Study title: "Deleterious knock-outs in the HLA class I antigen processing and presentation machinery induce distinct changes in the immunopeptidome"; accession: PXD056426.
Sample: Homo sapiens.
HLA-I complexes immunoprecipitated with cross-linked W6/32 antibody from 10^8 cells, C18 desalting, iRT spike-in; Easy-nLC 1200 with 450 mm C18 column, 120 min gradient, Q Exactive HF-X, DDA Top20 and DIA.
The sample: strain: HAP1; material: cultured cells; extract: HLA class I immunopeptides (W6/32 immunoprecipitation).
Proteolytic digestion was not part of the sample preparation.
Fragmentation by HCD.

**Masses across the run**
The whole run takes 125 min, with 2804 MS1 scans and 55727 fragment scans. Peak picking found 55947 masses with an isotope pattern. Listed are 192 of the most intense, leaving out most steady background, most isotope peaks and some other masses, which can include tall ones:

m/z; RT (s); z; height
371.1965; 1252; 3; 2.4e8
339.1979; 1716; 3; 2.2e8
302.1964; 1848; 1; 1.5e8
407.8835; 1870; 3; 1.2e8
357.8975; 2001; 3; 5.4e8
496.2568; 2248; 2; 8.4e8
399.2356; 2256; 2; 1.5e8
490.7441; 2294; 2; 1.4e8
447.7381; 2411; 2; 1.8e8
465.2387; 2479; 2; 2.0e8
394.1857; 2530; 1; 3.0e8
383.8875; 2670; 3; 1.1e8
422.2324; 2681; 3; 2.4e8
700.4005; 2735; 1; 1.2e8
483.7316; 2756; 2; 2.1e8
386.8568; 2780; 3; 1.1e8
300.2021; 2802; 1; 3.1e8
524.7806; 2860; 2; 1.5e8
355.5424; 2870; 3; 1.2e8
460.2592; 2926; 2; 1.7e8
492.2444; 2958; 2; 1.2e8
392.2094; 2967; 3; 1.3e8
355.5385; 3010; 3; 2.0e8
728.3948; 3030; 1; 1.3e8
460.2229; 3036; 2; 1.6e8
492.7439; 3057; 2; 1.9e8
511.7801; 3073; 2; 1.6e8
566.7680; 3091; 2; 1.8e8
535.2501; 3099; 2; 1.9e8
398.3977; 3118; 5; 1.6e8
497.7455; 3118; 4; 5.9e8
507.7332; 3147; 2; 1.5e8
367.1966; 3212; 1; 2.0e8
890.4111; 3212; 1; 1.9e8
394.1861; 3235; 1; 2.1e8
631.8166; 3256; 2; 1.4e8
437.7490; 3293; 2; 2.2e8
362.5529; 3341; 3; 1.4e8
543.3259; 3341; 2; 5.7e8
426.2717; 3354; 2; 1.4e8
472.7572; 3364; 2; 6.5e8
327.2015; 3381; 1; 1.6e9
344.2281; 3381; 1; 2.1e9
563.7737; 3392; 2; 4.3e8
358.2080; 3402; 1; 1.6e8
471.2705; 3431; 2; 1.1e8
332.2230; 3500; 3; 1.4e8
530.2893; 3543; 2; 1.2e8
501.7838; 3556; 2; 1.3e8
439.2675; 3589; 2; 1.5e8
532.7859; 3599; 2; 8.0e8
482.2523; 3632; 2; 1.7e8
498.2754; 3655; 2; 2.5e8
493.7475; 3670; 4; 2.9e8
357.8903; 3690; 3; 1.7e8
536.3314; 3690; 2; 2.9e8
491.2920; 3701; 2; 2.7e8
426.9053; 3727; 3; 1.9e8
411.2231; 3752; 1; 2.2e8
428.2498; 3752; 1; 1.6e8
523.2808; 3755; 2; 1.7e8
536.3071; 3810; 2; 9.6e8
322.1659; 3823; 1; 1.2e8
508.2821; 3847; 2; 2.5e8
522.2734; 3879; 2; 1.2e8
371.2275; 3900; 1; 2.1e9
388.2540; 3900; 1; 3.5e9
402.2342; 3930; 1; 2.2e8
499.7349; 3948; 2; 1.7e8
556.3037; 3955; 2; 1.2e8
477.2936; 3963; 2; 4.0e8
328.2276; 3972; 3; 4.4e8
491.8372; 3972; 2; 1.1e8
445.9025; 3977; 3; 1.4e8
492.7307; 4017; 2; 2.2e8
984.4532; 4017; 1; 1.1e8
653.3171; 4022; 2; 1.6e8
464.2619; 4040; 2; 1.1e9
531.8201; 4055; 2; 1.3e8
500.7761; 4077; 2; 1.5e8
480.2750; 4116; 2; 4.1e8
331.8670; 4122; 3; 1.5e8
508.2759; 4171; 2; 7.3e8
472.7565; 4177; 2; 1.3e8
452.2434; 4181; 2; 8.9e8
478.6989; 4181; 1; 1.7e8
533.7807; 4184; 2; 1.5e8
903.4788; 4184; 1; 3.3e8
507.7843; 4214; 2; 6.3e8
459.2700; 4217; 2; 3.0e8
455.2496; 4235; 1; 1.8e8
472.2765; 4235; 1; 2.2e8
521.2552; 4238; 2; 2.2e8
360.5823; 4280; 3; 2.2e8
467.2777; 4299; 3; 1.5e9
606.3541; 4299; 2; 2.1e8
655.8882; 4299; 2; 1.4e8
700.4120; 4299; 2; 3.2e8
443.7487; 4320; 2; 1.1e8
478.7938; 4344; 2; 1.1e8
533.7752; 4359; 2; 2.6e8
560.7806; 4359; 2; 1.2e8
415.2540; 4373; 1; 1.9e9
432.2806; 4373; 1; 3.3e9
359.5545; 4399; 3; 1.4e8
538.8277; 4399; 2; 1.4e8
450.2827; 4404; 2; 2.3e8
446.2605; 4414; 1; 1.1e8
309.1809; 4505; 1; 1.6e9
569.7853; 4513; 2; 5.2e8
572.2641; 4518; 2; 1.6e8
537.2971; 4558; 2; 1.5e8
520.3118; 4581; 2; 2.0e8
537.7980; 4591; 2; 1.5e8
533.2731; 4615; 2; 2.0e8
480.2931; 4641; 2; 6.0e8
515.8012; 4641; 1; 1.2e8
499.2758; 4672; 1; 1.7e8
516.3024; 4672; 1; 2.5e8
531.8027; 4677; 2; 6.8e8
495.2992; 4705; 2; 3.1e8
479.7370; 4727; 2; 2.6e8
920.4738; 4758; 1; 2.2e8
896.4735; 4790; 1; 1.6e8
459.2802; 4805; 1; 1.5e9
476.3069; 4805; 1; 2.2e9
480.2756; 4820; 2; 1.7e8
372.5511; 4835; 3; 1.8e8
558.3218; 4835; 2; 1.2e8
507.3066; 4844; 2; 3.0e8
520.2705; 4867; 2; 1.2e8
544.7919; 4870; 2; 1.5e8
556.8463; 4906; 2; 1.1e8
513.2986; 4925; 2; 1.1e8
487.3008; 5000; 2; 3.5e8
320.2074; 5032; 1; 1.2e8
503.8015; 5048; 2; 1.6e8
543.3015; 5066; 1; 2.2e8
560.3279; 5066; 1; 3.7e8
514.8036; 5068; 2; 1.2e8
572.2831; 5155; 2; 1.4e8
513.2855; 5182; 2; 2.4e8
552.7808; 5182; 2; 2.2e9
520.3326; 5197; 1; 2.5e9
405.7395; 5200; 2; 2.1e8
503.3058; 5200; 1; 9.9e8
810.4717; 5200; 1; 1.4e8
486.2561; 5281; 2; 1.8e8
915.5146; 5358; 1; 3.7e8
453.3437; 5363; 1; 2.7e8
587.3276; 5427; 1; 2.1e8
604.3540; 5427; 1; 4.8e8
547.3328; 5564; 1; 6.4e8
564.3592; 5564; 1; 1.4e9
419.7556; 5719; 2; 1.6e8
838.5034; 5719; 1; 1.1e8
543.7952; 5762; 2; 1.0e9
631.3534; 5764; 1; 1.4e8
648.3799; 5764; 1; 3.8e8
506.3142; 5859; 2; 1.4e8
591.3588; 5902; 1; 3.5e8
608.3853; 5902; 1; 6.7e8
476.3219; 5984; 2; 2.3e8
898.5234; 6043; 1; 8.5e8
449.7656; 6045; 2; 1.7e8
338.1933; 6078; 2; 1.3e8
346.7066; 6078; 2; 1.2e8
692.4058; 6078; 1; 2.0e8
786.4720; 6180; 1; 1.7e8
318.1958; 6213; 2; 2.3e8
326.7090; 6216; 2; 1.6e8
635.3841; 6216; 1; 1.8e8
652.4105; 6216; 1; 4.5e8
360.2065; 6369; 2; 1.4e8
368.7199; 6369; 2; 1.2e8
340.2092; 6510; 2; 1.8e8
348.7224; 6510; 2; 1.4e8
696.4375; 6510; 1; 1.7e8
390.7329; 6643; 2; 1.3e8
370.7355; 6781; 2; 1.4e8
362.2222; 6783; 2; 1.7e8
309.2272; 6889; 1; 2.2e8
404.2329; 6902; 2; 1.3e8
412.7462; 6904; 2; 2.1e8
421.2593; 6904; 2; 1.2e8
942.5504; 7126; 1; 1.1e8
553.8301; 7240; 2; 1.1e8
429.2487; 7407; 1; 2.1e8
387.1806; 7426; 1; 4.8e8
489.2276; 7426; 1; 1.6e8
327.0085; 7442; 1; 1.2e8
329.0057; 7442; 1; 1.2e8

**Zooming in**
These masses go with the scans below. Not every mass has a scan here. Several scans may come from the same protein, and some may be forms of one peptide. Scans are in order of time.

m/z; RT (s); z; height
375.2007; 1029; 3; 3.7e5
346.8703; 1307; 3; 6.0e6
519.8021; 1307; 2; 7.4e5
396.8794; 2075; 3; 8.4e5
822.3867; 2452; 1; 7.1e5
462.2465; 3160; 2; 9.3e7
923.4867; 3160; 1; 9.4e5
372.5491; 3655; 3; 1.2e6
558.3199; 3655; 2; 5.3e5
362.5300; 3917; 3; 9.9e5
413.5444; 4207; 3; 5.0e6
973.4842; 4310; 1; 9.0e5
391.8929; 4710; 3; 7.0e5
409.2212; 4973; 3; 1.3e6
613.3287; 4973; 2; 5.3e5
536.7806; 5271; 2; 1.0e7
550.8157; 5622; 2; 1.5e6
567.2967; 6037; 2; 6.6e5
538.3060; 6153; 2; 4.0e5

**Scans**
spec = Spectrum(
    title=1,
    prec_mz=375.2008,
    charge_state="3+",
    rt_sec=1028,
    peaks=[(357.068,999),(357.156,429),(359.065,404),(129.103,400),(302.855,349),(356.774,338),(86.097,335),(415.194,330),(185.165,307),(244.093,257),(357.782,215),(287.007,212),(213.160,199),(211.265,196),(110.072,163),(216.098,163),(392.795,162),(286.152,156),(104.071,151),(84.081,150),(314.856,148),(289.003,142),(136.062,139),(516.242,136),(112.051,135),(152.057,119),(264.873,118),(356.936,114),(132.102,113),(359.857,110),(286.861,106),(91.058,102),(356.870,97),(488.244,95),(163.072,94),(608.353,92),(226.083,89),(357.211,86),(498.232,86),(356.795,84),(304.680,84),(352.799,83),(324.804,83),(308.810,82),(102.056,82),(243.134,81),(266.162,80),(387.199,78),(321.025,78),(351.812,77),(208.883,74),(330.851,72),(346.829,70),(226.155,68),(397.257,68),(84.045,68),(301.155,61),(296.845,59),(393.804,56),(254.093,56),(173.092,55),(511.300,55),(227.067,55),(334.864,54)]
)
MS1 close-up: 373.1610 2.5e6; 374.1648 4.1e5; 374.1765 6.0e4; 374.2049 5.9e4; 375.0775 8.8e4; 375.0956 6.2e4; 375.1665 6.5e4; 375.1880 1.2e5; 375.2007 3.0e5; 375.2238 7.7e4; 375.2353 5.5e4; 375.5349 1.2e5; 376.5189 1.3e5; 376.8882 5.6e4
Interpreted peaks: {"immonium E-H2O": 84.045, "immonium K-NH3": 84.081, "immonium L/I": 86.097, "immonium E": 102.056, "immonium H": 110.072, "y1": 132.102, "b2": 286.152, "y5²⁺": 304.680, "a3": 387.199, "y3": 397.257, "b3": 415.194, "a4": 488.244, "b4-H2O": 498.232, "y4": 511.300, "b4": 516.242, "y5": 608.353}
Best hit: REETPNHKL [very high]
From: Protocadherin-11 X-linked (PCDH11X, Q9BZA7) (or a close relative)

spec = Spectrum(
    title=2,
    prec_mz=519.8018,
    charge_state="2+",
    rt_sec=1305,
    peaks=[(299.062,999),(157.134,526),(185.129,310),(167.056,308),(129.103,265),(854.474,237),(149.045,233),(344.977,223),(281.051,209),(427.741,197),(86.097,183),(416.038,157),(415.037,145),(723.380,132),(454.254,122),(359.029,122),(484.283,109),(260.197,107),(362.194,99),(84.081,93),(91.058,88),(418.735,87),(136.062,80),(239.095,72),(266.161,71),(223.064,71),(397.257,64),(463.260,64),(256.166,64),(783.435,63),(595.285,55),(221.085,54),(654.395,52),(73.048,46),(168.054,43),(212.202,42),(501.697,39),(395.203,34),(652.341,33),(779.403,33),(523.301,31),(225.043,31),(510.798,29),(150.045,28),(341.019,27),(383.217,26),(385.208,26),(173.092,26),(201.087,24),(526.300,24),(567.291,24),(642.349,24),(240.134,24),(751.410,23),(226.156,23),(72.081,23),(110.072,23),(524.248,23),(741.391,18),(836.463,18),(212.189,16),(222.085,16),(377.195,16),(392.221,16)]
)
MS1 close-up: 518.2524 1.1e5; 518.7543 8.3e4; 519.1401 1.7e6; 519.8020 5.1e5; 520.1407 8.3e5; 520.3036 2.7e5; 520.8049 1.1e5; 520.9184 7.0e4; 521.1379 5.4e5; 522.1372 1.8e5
Interpreted peaks: {"immonium K-NH3": 84.081, "immonium L/I": 86.097, "immonium H": 110.072, "a2": 157.134, "b2": 185.129, "b3": 256.166, "y2": 260.197, "internal KEH-H2O": 377.195, "y6-H2O²⁺": 383.217, "b4": 385.208, "y6²⁺": 392.221, "internal KEH": 395.203, "y3": 397.257, "y7-H2O²⁺": 418.735, "y7²⁺": 427.741, "b8²⁺": 454.254, "y8²⁺": 484.283, "parent-H2O²⁺": 510.798, "internal KEHK": 523.301, "internal EKEH": 524.248, "y4": 526.300, "b6": 642.349, "y5": 654.395, "a7": 751.410, "b7": 779.403, "y6": 783.435, "y7-H2O": 836.463, "y7": 854.474}
Best hit: ALAEKEHKL [very high]
From: Regulation of nuclear pre-mRNA domain-containing protein 1A (RPRD1A, Q96P16)

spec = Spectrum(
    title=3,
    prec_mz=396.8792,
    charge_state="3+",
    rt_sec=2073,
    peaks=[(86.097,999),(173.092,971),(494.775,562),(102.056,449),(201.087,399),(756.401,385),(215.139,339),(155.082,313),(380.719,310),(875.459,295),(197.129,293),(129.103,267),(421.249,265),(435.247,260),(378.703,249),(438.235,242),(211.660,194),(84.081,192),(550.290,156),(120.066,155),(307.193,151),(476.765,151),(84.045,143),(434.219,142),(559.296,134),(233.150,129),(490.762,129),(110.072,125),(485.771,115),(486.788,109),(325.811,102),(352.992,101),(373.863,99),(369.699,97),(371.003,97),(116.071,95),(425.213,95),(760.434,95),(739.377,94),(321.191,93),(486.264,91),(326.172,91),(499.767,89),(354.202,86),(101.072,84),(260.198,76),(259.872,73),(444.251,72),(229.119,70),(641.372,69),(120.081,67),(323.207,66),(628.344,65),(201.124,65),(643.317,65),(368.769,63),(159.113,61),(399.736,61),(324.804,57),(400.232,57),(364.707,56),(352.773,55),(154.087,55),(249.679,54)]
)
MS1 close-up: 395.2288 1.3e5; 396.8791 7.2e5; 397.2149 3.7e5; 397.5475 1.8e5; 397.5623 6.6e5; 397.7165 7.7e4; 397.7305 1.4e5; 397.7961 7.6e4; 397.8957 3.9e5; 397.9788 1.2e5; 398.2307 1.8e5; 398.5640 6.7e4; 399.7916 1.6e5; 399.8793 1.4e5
Interpreted peaks: {"immonium E-H2O": 84.045, "immonium K-NH3": 84.081, "immonium L/I": 86.097, "immonium Q": 101.072, "y1-H2O": 102.056, "y1": 120.066, "a2": 173.092, "b2": 201.087, "internal ID-CO": 201.124, "y2-H2O": 215.139, "internal ID": 229.119, "y2": 233.150, "y5²⁺": 323.207, "y6²⁺": 380.719, "internal DRK": 400.232, "y7²⁺": 438.235, "y8-H2O²⁺": 485.771, "y8-NH3²⁺": 486.264, "y8²⁺": 494.775, "y9-H2O²⁺": 550.290, "y9²⁺": 559.296, "y6": 760.434, "y7": 875.459}
Best hit: AEIDDRKQLT [very high]
From: Regulation of nuclear pre-mRNA domain-containing protein 1A (RPRD1A, Q96P16)

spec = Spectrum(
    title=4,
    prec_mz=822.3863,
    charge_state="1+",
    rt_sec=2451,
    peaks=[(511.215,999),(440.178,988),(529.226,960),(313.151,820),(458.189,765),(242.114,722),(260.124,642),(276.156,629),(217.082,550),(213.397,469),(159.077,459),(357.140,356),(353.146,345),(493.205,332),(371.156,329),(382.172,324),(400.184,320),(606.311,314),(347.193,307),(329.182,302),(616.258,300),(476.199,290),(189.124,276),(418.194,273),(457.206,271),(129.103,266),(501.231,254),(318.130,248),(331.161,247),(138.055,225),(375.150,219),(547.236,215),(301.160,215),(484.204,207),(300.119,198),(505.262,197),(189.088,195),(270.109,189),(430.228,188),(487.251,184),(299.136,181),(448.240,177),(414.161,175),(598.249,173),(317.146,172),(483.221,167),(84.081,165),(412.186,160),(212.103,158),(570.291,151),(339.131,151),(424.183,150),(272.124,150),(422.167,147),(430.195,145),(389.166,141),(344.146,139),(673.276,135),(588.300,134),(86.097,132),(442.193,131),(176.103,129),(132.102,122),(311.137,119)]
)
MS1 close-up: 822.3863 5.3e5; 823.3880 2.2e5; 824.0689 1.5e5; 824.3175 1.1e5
Interpreted peaks: {"immonium L/I": 86.097, "y1": 132.102, "a2": 189.088, "y2": 189.124, "b2": 217.082, "internal TGT-H2O": 242.114, "internal TGT": 260.124, "y3": 276.156, "internal GTAS": 317.146, "b3": 318.130, "y4-H2O": 329.182, "internal TGTA": 331.161, "y4": 347.193, "b4-H2O": 357.140, "b4": 375.150, "internal ETGT": 389.166, "y5-H2O": 430.228, "y5": 448.240, "b5-H2O": 458.189, "b5": 476.199, "y6-H2O": 487.251, "y6": 505.262, "b6-H2O": 529.226, "b6": 547.236, "y7-H2O": 588.300, "y7": 606.311, "b7-H2O": 616.258, "b8-H2O": 673.276}
Best hit: SETGTASGL [very high]
From: Transmembrane 7 superfamily member 3 (TM7SF3, Q9NS93)

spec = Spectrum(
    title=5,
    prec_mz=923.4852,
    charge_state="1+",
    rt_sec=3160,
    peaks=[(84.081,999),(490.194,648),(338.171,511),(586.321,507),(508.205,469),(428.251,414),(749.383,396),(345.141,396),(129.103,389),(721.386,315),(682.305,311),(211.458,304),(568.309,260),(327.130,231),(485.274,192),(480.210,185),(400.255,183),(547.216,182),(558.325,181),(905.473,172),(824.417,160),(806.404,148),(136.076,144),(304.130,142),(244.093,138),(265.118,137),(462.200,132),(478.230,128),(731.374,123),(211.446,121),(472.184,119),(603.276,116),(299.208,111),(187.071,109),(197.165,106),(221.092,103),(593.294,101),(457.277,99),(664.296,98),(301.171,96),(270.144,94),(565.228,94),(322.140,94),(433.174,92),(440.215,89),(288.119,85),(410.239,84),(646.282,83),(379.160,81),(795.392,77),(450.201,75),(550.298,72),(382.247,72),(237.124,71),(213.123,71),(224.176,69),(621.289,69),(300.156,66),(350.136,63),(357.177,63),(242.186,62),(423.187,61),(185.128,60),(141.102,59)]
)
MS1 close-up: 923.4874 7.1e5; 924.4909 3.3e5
Interpreted peaks: {"immonium K-NH3": 84.081, "immonium Y": 136.076, "b2": 242.186, "internal GEG": 244.093, "internal EGT": 288.119, "b3": 299.208, "internal IGE": 300.156, "internal GTY-H2O": 304.130, "internal GTY": 322.140, "y3": 338.171, "internal GEGT": 345.141, "internal IGEG": 357.177, "internal GTYG": 379.160, "a4": 400.255, "b4-H2O": 410.239, "b4": 428.251, "a5": 457.277, "y5-H2O": 478.230, "b5": 485.274, "a6": 558.325, "b6-H2O": 568.309, "b6": 586.321, "y7-H2O": 664.296, "y7": 682.305, "a7": 721.386, "b7-H2O": 731.374, "b7": 749.383, "y8": 795.392, "b8": 806.404, "parent-H2O": 905.473}
Best hit: KIGEGTYGV [very high]
From: Cyclin-dependent kinase 1 (CDK1, P06493) (or a close relative)

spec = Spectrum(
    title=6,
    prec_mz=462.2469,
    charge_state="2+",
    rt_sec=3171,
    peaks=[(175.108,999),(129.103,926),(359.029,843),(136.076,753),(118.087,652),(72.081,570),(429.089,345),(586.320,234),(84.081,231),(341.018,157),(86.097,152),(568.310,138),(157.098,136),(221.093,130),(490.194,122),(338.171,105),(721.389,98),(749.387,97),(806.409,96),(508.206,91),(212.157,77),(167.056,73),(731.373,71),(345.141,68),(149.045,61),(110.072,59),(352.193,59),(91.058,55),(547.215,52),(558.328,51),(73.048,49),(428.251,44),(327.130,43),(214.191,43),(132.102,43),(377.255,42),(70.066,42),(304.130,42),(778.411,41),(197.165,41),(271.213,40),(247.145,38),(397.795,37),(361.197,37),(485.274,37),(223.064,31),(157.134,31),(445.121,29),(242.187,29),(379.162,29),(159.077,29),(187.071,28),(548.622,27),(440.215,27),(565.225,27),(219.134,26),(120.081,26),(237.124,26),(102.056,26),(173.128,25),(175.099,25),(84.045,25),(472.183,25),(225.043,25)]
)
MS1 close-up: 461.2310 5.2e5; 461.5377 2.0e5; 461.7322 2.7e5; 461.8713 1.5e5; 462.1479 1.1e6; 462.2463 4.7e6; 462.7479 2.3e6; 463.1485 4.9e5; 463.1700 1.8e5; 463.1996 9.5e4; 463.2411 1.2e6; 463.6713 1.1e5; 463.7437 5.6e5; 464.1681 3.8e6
Same neutral mass as scan 5, at another charge and at about the same time. Shared peaks include that scan's b2, b4, b5, b6, b7, b8 and y3.
Interpreted peaks: {"immonium V": 72.081, "immonium E-H2O": 84.045, "immonium K-NH3": 84.081, "immonium L/I": 86.097, "immonium E": 102.056, "y1": 118.087, "immonium Y": 136.076, "y2-H2O": 157.098, "internal GT": 159.077, "y2": 175.108, "internal GE": 187.071, "a2": 214.191, "internal YG": 221.093, "b2": 242.187, "a3": 271.213, "y3": 338.171, "internal GEGT": 345.141, "internal GTYG": 379.162, "b4": 428.251, "b5": 485.274, "a6": 558.328, "b6-H2O": 568.310, "b6": 586.320, "a7": 721.389, "b7-H2O": 731.373, "b7": 749.387, "a8": 778.411, "b8": 806.409}
Best hit: KIGEGTYGV [very high]
From: Cyclin-dependent kinase 1 (CDK1, P06493) (or a close relative)

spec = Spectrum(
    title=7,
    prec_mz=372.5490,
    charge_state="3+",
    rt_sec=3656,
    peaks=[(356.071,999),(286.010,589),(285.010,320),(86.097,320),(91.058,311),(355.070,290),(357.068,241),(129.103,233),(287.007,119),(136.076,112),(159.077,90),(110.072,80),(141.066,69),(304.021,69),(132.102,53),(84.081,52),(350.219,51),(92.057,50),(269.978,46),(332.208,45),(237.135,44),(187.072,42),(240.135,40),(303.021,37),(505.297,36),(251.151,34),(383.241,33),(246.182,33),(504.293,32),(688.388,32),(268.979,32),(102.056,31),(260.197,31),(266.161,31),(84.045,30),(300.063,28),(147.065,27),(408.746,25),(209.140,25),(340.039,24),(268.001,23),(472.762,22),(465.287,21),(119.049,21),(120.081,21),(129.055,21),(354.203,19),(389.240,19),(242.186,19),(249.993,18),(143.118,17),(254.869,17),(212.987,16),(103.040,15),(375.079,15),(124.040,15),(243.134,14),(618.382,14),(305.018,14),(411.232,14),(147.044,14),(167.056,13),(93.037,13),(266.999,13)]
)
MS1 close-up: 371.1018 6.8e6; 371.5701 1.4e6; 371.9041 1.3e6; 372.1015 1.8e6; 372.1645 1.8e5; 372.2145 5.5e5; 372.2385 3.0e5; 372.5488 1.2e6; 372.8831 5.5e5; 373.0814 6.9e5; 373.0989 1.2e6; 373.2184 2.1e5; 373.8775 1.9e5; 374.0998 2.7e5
Interpreted peaks: {"immonium E-H2O": 84.045, "immonium K-NH3": 84.081, "immonium L/I": 86.097, "immonium E": 102.056, "y1": 132.102, "a2": 159.077, "b2": 187.072, "y2-H2O": 242.186, "y2": 260.197, "y3": 389.240, "y7²⁺": 408.746, "y8²⁺": 465.287, "y6": 688.388}
Best hit: GELKGELEKL [high]
From: Protein MROH8 (MROH8, Q9H579)

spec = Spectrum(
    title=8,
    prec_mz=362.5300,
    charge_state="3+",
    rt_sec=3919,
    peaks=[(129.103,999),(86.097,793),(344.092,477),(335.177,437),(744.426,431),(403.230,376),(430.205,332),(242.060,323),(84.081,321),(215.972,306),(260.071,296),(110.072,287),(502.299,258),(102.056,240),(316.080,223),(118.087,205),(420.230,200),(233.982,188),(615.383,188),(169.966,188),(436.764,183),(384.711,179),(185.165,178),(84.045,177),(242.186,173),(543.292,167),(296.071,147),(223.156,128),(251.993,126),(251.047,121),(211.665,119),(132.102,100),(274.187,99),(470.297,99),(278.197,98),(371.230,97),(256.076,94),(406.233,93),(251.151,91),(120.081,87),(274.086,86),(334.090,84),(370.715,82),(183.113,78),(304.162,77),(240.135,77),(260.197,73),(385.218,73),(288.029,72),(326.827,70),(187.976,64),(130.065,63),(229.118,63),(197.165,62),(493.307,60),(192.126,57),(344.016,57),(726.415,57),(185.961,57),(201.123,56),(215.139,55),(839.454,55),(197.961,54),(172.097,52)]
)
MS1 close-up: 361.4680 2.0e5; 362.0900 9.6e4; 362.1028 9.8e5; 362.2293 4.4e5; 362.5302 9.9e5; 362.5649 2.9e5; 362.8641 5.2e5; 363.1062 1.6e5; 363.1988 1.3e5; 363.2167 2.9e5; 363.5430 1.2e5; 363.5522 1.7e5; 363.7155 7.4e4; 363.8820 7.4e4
Interpreted peaks: {"immonium E-H2O": 84.045, "immonium L/I": 86.097, "immonium E": 102.056, "immonium H": 110.072, "y1": 118.087, "immonium F": 120.081, "a2": 223.156, "y2-H2O": 229.118, "b2": 251.151, "b5²⁺": 335.177, "b6²⁺": 384.711, "b7²⁺": 420.230, "parent²⁺": 543.292, "b7": 839.454}
Best hit: HLFRDVAEV [very high]
From: Adenine DNA glycosylase (MUTYH, Q9UIF7)

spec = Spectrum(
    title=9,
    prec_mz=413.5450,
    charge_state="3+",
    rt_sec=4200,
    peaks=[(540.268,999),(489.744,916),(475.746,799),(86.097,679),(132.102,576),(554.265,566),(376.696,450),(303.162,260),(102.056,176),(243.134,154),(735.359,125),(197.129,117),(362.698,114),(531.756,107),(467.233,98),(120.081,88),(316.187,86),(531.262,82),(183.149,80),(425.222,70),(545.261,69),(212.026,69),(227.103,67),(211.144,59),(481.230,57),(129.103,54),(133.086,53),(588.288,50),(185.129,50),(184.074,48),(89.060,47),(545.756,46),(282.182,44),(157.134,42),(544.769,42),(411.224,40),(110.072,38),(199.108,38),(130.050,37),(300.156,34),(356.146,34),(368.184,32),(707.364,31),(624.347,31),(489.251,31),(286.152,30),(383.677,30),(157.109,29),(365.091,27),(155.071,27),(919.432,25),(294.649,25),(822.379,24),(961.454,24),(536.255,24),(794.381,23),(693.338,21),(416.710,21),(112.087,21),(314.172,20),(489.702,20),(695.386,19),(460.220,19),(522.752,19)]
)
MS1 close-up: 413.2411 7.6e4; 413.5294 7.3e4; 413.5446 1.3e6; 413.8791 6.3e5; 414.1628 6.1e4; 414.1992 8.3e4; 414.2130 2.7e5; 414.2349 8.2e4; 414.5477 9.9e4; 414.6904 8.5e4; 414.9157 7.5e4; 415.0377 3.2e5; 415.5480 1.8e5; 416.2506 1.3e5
Interpreted peaks: none
Best hit: unidentified

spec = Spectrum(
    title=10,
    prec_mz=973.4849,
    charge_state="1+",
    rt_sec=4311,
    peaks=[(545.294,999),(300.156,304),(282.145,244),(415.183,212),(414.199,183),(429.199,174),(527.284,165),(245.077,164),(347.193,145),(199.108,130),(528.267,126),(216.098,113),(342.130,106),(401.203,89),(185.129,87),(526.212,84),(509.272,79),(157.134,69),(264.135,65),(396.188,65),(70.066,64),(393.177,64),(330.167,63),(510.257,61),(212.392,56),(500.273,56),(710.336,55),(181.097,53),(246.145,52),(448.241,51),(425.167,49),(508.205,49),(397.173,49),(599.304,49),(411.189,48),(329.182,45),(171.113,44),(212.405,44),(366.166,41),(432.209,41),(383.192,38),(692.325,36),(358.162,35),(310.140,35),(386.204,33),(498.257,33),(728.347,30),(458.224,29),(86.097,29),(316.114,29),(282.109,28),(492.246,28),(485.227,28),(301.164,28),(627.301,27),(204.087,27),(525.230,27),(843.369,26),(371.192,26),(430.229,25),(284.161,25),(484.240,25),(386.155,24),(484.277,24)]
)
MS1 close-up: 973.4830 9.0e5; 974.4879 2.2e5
Interpreted peaks: {"immonium P": 70.066, "immonium L/I": 86.097, "a2": 157.134, "internal PT-CO": 171.113, "internal PT-H2O": 181.097, "b2": 185.129, "internal PT": 199.108, "internal TN": 216.098, "internal DE": 245.077, "y2": 246.145, "b3": 300.156, "y3-H2O": 329.182, "internal DEP": 342.130, "y3": 347.193, "internal LDE": 358.162, "a4": 401.203, "b4-H2O": 411.189, "internal PTTN": 414.199, "b4": 429.199, "y4-H2O": 430.229, "y4": 448.241, "y5-H2O": 527.284, "y5-NH3": 528.267, "y5": 545.294, "a6": 599.304, "b6": 627.301, "b7-H2O": 710.336, "b7": 728.347}
Best hit: ALDEPTTNL [very high]
From: DNA repair protein RAD50 (RAD50, Q92878)

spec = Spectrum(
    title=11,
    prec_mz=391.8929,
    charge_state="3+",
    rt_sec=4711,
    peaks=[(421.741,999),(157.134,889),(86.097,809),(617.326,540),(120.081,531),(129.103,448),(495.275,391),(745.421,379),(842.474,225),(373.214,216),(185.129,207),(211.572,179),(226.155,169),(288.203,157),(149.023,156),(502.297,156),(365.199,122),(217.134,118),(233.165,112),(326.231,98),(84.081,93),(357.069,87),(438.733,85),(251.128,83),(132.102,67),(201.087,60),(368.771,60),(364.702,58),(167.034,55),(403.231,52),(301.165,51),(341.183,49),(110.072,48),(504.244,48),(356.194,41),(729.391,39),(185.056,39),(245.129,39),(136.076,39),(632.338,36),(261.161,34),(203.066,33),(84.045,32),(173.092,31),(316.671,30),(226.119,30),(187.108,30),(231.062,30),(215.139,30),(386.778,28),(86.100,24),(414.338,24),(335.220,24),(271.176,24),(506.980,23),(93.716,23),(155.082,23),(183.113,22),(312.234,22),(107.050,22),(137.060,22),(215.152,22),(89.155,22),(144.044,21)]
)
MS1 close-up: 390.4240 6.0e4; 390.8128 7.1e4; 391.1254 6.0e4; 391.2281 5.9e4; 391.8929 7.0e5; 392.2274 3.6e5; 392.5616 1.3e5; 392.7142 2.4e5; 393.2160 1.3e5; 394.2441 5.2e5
Interpreted peaks: {"immonium K-NH3": 84.081, "immonium L/I": 86.097, "immonium F": 120.081, "y1": 132.102, "a2": 157.134, "b2": 185.129, "internal FP-CO": 217.134, "internal PK": 226.155, "internal LF-CO": 233.165, "internal FP": 245.129, "internal LF": 261.161, "y2-NH3": 271.176, "y2": 288.203, "internal PKD": 341.183, "y6-NH3²⁺": 364.702, "y6²⁺": 373.214, "y3": 403.231, "y7²⁺": 421.741, "y8²⁺": 495.275, "y4": 502.297, "y5": 617.326, "y6": 745.421, "y7": 842.474}
Best hit: ALFPKDVDRL [very high]
From: Glycogen phosphorylase, liver form (PYGL, P06737)

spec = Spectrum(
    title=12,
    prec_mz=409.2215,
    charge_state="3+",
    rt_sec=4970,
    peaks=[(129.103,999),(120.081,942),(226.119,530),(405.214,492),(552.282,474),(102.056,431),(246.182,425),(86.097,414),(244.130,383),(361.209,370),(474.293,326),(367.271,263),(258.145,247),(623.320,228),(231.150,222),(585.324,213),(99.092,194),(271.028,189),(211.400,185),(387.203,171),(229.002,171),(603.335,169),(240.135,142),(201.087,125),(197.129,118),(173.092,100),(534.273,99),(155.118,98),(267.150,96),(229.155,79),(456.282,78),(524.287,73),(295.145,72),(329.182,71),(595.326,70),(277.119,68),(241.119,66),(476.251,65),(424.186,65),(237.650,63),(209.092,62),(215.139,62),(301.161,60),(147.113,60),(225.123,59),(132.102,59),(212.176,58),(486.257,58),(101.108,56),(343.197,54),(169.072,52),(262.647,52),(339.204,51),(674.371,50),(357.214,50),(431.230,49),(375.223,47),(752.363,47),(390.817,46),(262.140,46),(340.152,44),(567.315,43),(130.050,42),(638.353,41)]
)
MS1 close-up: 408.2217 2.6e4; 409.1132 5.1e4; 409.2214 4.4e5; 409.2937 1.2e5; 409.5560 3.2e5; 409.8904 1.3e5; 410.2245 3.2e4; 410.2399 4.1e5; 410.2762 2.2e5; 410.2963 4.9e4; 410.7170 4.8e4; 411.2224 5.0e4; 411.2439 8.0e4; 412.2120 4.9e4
Interpreted peaks: {"immonium L/I": 86.097, "a1": 101.108, "immonium E": 102.056, "immonium F": 120.081, "internal AE-CO": 173.092, "internal AE": 201.087, "y2-NH3": 229.155, "y4²⁺": 237.650, "b2-H2O": 240.135, "b2-NH3": 241.119, "internal DK": 244.130, "y2": 246.182, "b2": 258.145, "internal FF-CO": 267.150, "internal EF": 277.119, "internal FF": 295.145, "y3-H2O": 343.197, "internal LDK": 357.214, "y3": 361.209, "b3-H2O": 387.203, "b3": 405.214, "internal EFF": 424.186, "y4-H2O": 456.282, "y4": 474.293, "internal ELDK": 486.257, "a4": 524.287, "b4-H2O": 534.273, "b4": 552.282, "y5-H2O": 585.324, "a5": 595.326, "y5": 603.335, "b5": 623.320, "y6": 674.371, "b6": 752.363}
Best hit: KEFFAELDKV [very high]
From: AF4/FMR2 family member 4 (AFF4, Q9UHB7)

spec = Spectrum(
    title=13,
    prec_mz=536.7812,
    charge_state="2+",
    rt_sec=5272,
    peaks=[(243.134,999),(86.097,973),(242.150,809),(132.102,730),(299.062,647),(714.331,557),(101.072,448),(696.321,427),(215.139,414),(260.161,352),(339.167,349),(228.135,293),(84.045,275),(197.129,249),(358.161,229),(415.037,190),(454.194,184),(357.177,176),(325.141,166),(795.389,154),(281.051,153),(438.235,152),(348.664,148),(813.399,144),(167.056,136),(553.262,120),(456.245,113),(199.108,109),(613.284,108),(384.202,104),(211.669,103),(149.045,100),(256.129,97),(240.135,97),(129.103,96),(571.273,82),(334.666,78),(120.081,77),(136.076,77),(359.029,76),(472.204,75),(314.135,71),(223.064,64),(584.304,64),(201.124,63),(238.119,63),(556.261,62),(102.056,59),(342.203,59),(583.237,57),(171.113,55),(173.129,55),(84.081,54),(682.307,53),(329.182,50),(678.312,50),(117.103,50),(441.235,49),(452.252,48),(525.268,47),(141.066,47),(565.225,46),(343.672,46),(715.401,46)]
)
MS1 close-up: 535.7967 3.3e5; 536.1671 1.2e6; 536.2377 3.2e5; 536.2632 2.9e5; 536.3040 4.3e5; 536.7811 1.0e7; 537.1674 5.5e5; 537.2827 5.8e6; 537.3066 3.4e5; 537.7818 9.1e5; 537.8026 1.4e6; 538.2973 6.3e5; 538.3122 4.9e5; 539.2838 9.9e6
Interpreted peaks: {"immonium E-H2O": 84.045, "immonium L/I": 86.097, "immonium Q": 101.072, "immonium E": 102.056, "y1": 132.102, "internal PT-CO": 171.113, "internal TV-CO": 173.129, "internal PT": 199.108, "internal TV": 201.124, "a2": 215.139, "internal VQ": 228.135, "internal PTG-H2O": 238.119, "y2-H2O": 242.150, "b2": 243.134, "internal PTG": 256.129, "y2": 260.161, "internal DPT": 314.135, "internal TVQ": 329.182, "y3-NH3": 342.203, "internal PTGT": 357.177, "b3": 358.161, "internal PTGTV": 456.245, "b5": 556.261, "internal PTGTVQ": 584.304, "b6": 613.284, "b7-H2O": 696.321, "b7": 714.331, "y7": 715.401, "b8-H2O": 795.389, "b8": 813.399}
Best hit: LEDPTGTVQL [very high]
From: DNA polymerase epsilon subunit 2 (POLE2, P56282)

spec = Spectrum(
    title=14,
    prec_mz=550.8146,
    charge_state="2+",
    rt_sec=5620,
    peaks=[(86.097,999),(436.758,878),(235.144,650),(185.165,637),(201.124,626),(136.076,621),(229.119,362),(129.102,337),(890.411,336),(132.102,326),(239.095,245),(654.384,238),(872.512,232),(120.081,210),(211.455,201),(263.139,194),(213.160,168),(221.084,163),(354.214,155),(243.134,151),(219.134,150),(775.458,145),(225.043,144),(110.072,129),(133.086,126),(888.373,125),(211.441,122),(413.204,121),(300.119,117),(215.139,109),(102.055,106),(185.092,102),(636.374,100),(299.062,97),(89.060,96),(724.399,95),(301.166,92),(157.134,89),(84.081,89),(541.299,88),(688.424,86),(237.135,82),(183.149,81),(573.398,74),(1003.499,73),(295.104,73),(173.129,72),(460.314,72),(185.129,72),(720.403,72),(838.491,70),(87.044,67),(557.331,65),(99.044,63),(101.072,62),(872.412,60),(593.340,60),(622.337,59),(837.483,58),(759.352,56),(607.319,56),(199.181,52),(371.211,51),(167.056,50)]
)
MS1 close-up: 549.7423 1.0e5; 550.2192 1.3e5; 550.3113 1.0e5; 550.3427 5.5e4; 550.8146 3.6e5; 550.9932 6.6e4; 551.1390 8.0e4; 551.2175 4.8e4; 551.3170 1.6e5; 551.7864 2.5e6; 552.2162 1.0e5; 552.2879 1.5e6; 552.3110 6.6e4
Interpreted peaks: {"immonium K-NH3": 84.081, "immonium L/I": 86.097, "immonium E": 102.055, "y1": 132.102, "a2": 201.124, "y2": 219.134, "b2": 229.119, "internal PSD": 300.119, "b4": 413.204, "y8²⁺": 436.758, "y4": 460.314, "internal PSDLK": 541.299, "y5": 573.398, "internal PSDLKI": 654.384, "y6": 688.424, "y7": 775.458, "y8": 872.512}
Best hit: VEPSDLKISL [very high]
From: Glycogen phosphorylase, liver form (PYGL, P06737)

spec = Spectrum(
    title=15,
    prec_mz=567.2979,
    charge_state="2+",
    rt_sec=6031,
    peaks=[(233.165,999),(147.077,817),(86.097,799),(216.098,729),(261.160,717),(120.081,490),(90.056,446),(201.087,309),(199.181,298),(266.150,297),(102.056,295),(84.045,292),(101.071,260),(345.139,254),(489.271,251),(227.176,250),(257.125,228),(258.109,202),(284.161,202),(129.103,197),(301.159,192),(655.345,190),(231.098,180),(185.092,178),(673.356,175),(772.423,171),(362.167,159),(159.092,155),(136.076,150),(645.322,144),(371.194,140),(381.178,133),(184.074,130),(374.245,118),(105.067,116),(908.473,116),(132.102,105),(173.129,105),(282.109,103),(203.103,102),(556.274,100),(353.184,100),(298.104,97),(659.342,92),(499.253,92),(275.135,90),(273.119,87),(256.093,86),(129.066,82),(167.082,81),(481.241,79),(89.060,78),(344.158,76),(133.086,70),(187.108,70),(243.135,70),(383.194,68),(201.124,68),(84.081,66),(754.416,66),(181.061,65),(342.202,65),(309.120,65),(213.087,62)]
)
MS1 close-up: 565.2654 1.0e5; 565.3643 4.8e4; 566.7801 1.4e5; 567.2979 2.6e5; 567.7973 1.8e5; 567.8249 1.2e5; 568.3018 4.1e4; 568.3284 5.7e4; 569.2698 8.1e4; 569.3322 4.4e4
Interpreted peaks: {"immonium Q-NH3": 84.045, "immonium L/I": 86.097, "y1": 90.056, "immonium Q": 101.071, "immonium F": 120.081, "y2-H2O": 129.066, "y2": 147.077, "internal PS-H2O": 167.082, "internal PS": 185.092, "internal SV": 187.108, "internal LL-CO": 199.181, "internal DP": 213.087, "internal SQ": 216.098, "internal LL": 227.176, "a2": 233.165, "y3-H2O": 257.125, "y3-NH3": 258.109, "b2": 261.160, "internal PSV-H2O": 266.150, "internal SQG": 273.119, "y3": 275.135, "internal PSV": 284.161, "internal LLD": 342.202, "y4-H2O": 344.158, "y4-NH3": 345.139, "y4": 362.167, "internal PSVS": 371.194, "b3": 374.245, "b4": 489.271, "internal PSVSQ": 499.253, "internal PSVSQG": 556.274, "y7": 645.322, "b6-H2O": 655.345, "b6": 673.356, "b7-H2O": 754.416, "b7": 772.423}
Best hit: FLLDPSVSQGA [very high]
From: Homeobox protein Meis2 (MEIS2, O14770)

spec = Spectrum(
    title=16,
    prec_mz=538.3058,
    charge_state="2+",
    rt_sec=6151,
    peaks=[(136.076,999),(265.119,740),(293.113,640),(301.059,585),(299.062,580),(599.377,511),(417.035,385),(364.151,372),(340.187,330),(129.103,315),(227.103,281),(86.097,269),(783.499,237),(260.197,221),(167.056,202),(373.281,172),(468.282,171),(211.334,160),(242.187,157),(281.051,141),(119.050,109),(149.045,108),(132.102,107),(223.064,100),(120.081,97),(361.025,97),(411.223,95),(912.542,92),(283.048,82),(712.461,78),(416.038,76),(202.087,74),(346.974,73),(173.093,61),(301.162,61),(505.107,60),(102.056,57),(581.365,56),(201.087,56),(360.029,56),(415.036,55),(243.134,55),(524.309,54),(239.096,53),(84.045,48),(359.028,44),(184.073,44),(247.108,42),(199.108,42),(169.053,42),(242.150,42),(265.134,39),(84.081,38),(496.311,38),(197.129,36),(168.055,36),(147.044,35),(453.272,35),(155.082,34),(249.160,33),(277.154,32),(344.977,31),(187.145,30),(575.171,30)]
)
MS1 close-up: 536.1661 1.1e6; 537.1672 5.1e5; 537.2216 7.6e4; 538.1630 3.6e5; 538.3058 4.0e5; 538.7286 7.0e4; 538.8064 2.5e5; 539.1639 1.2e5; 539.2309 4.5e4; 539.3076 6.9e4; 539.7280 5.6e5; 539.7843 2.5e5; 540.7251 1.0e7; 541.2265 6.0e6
Interpreted peaks: {"immonium E-H2O": 84.045, "immonium K-NH3": 84.081, "immonium L/I": 86.097, "immonium E": 102.056, "y1": 132.102, "immonium Y": 136.076, "internal EA-CO": 173.093, "internal PE-CO": 199.108, "internal EA": 201.087, "internal PE": 227.103, "y2-H2O": 242.187, "internal EL": 243.134, "y2": 260.197, "a2": 265.119, "b2": 293.113, "internal LPE": 340.187, "b3": 364.151, "y3": 373.281, "internal EALP": 411.223, "internal LPEL": 453.272, "internal PELK": 468.282, "y5-H2O": 581.365, "y5": 599.377, "y6": 712.461, "y7": 783.499, "y8": 912.542}
Best hit: YEALPELKL [very high]
From: Glycogen phosphorylase, liver form (PYGL, P06737)

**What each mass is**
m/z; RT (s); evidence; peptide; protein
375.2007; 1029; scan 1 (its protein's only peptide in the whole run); REETPNHKL; PCDH11X (or a close relative) (rests on one peptide)
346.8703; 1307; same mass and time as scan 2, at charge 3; ALAEKEHKL; RPRD1A
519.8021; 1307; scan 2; ALAEKEHKL; RPRD1A
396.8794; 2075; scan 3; AEIDDRKQLT; RPRD1A
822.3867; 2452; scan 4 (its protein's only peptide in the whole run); SETGTASGL; TM7SF3 (rests on one peptide)
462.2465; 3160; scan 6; KIGEGTYGV; CDK1 (or a close relative)
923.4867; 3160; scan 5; KIGEGTYGV; CDK1 (or a close relative)
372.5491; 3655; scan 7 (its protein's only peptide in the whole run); GELKGELEKL; MROH8 (rests on one peptide)
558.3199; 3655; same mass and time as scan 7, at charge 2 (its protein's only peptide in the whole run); GELKGELEKL; MROH8 (rests on one peptide)
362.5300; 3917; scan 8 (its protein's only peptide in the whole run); HLFRDVAEV; MUTYH (rests on one peptide)
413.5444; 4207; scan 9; no label; -
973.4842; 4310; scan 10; ALDEPTTNL; RAD50
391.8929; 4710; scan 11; ALFPKDVDRL; PYGL
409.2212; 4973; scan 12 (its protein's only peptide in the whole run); KEFFAELDKV; AFF4 (rests on one peptide)
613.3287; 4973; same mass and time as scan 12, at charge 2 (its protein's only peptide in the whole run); KEFFAELDKV; AFF4 (rests on one peptide)
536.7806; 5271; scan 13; LEDPTGTVQL; POLE2
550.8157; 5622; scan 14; VEPSDLKISL; PYGL
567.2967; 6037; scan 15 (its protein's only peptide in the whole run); FLLDPSVSQGA; MEIS2 (rests on one peptide)
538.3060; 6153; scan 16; YEALPELKL; PYGL

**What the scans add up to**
- Scans 2 and 3: 2 peptides of Regulation of nuclear pre-mRNA domain-containing protein 1A (RPRD1A, Q96P16). These scans cover residues 232-241 and 254-262 of its 312 residues.
- Scans 11, 14 and 16: 3 peptides of Glycogen phosphorylase, liver form (PYGL, P06737). These scans cover residues 417-426, 733-741 and 828-837 of its 847 residues.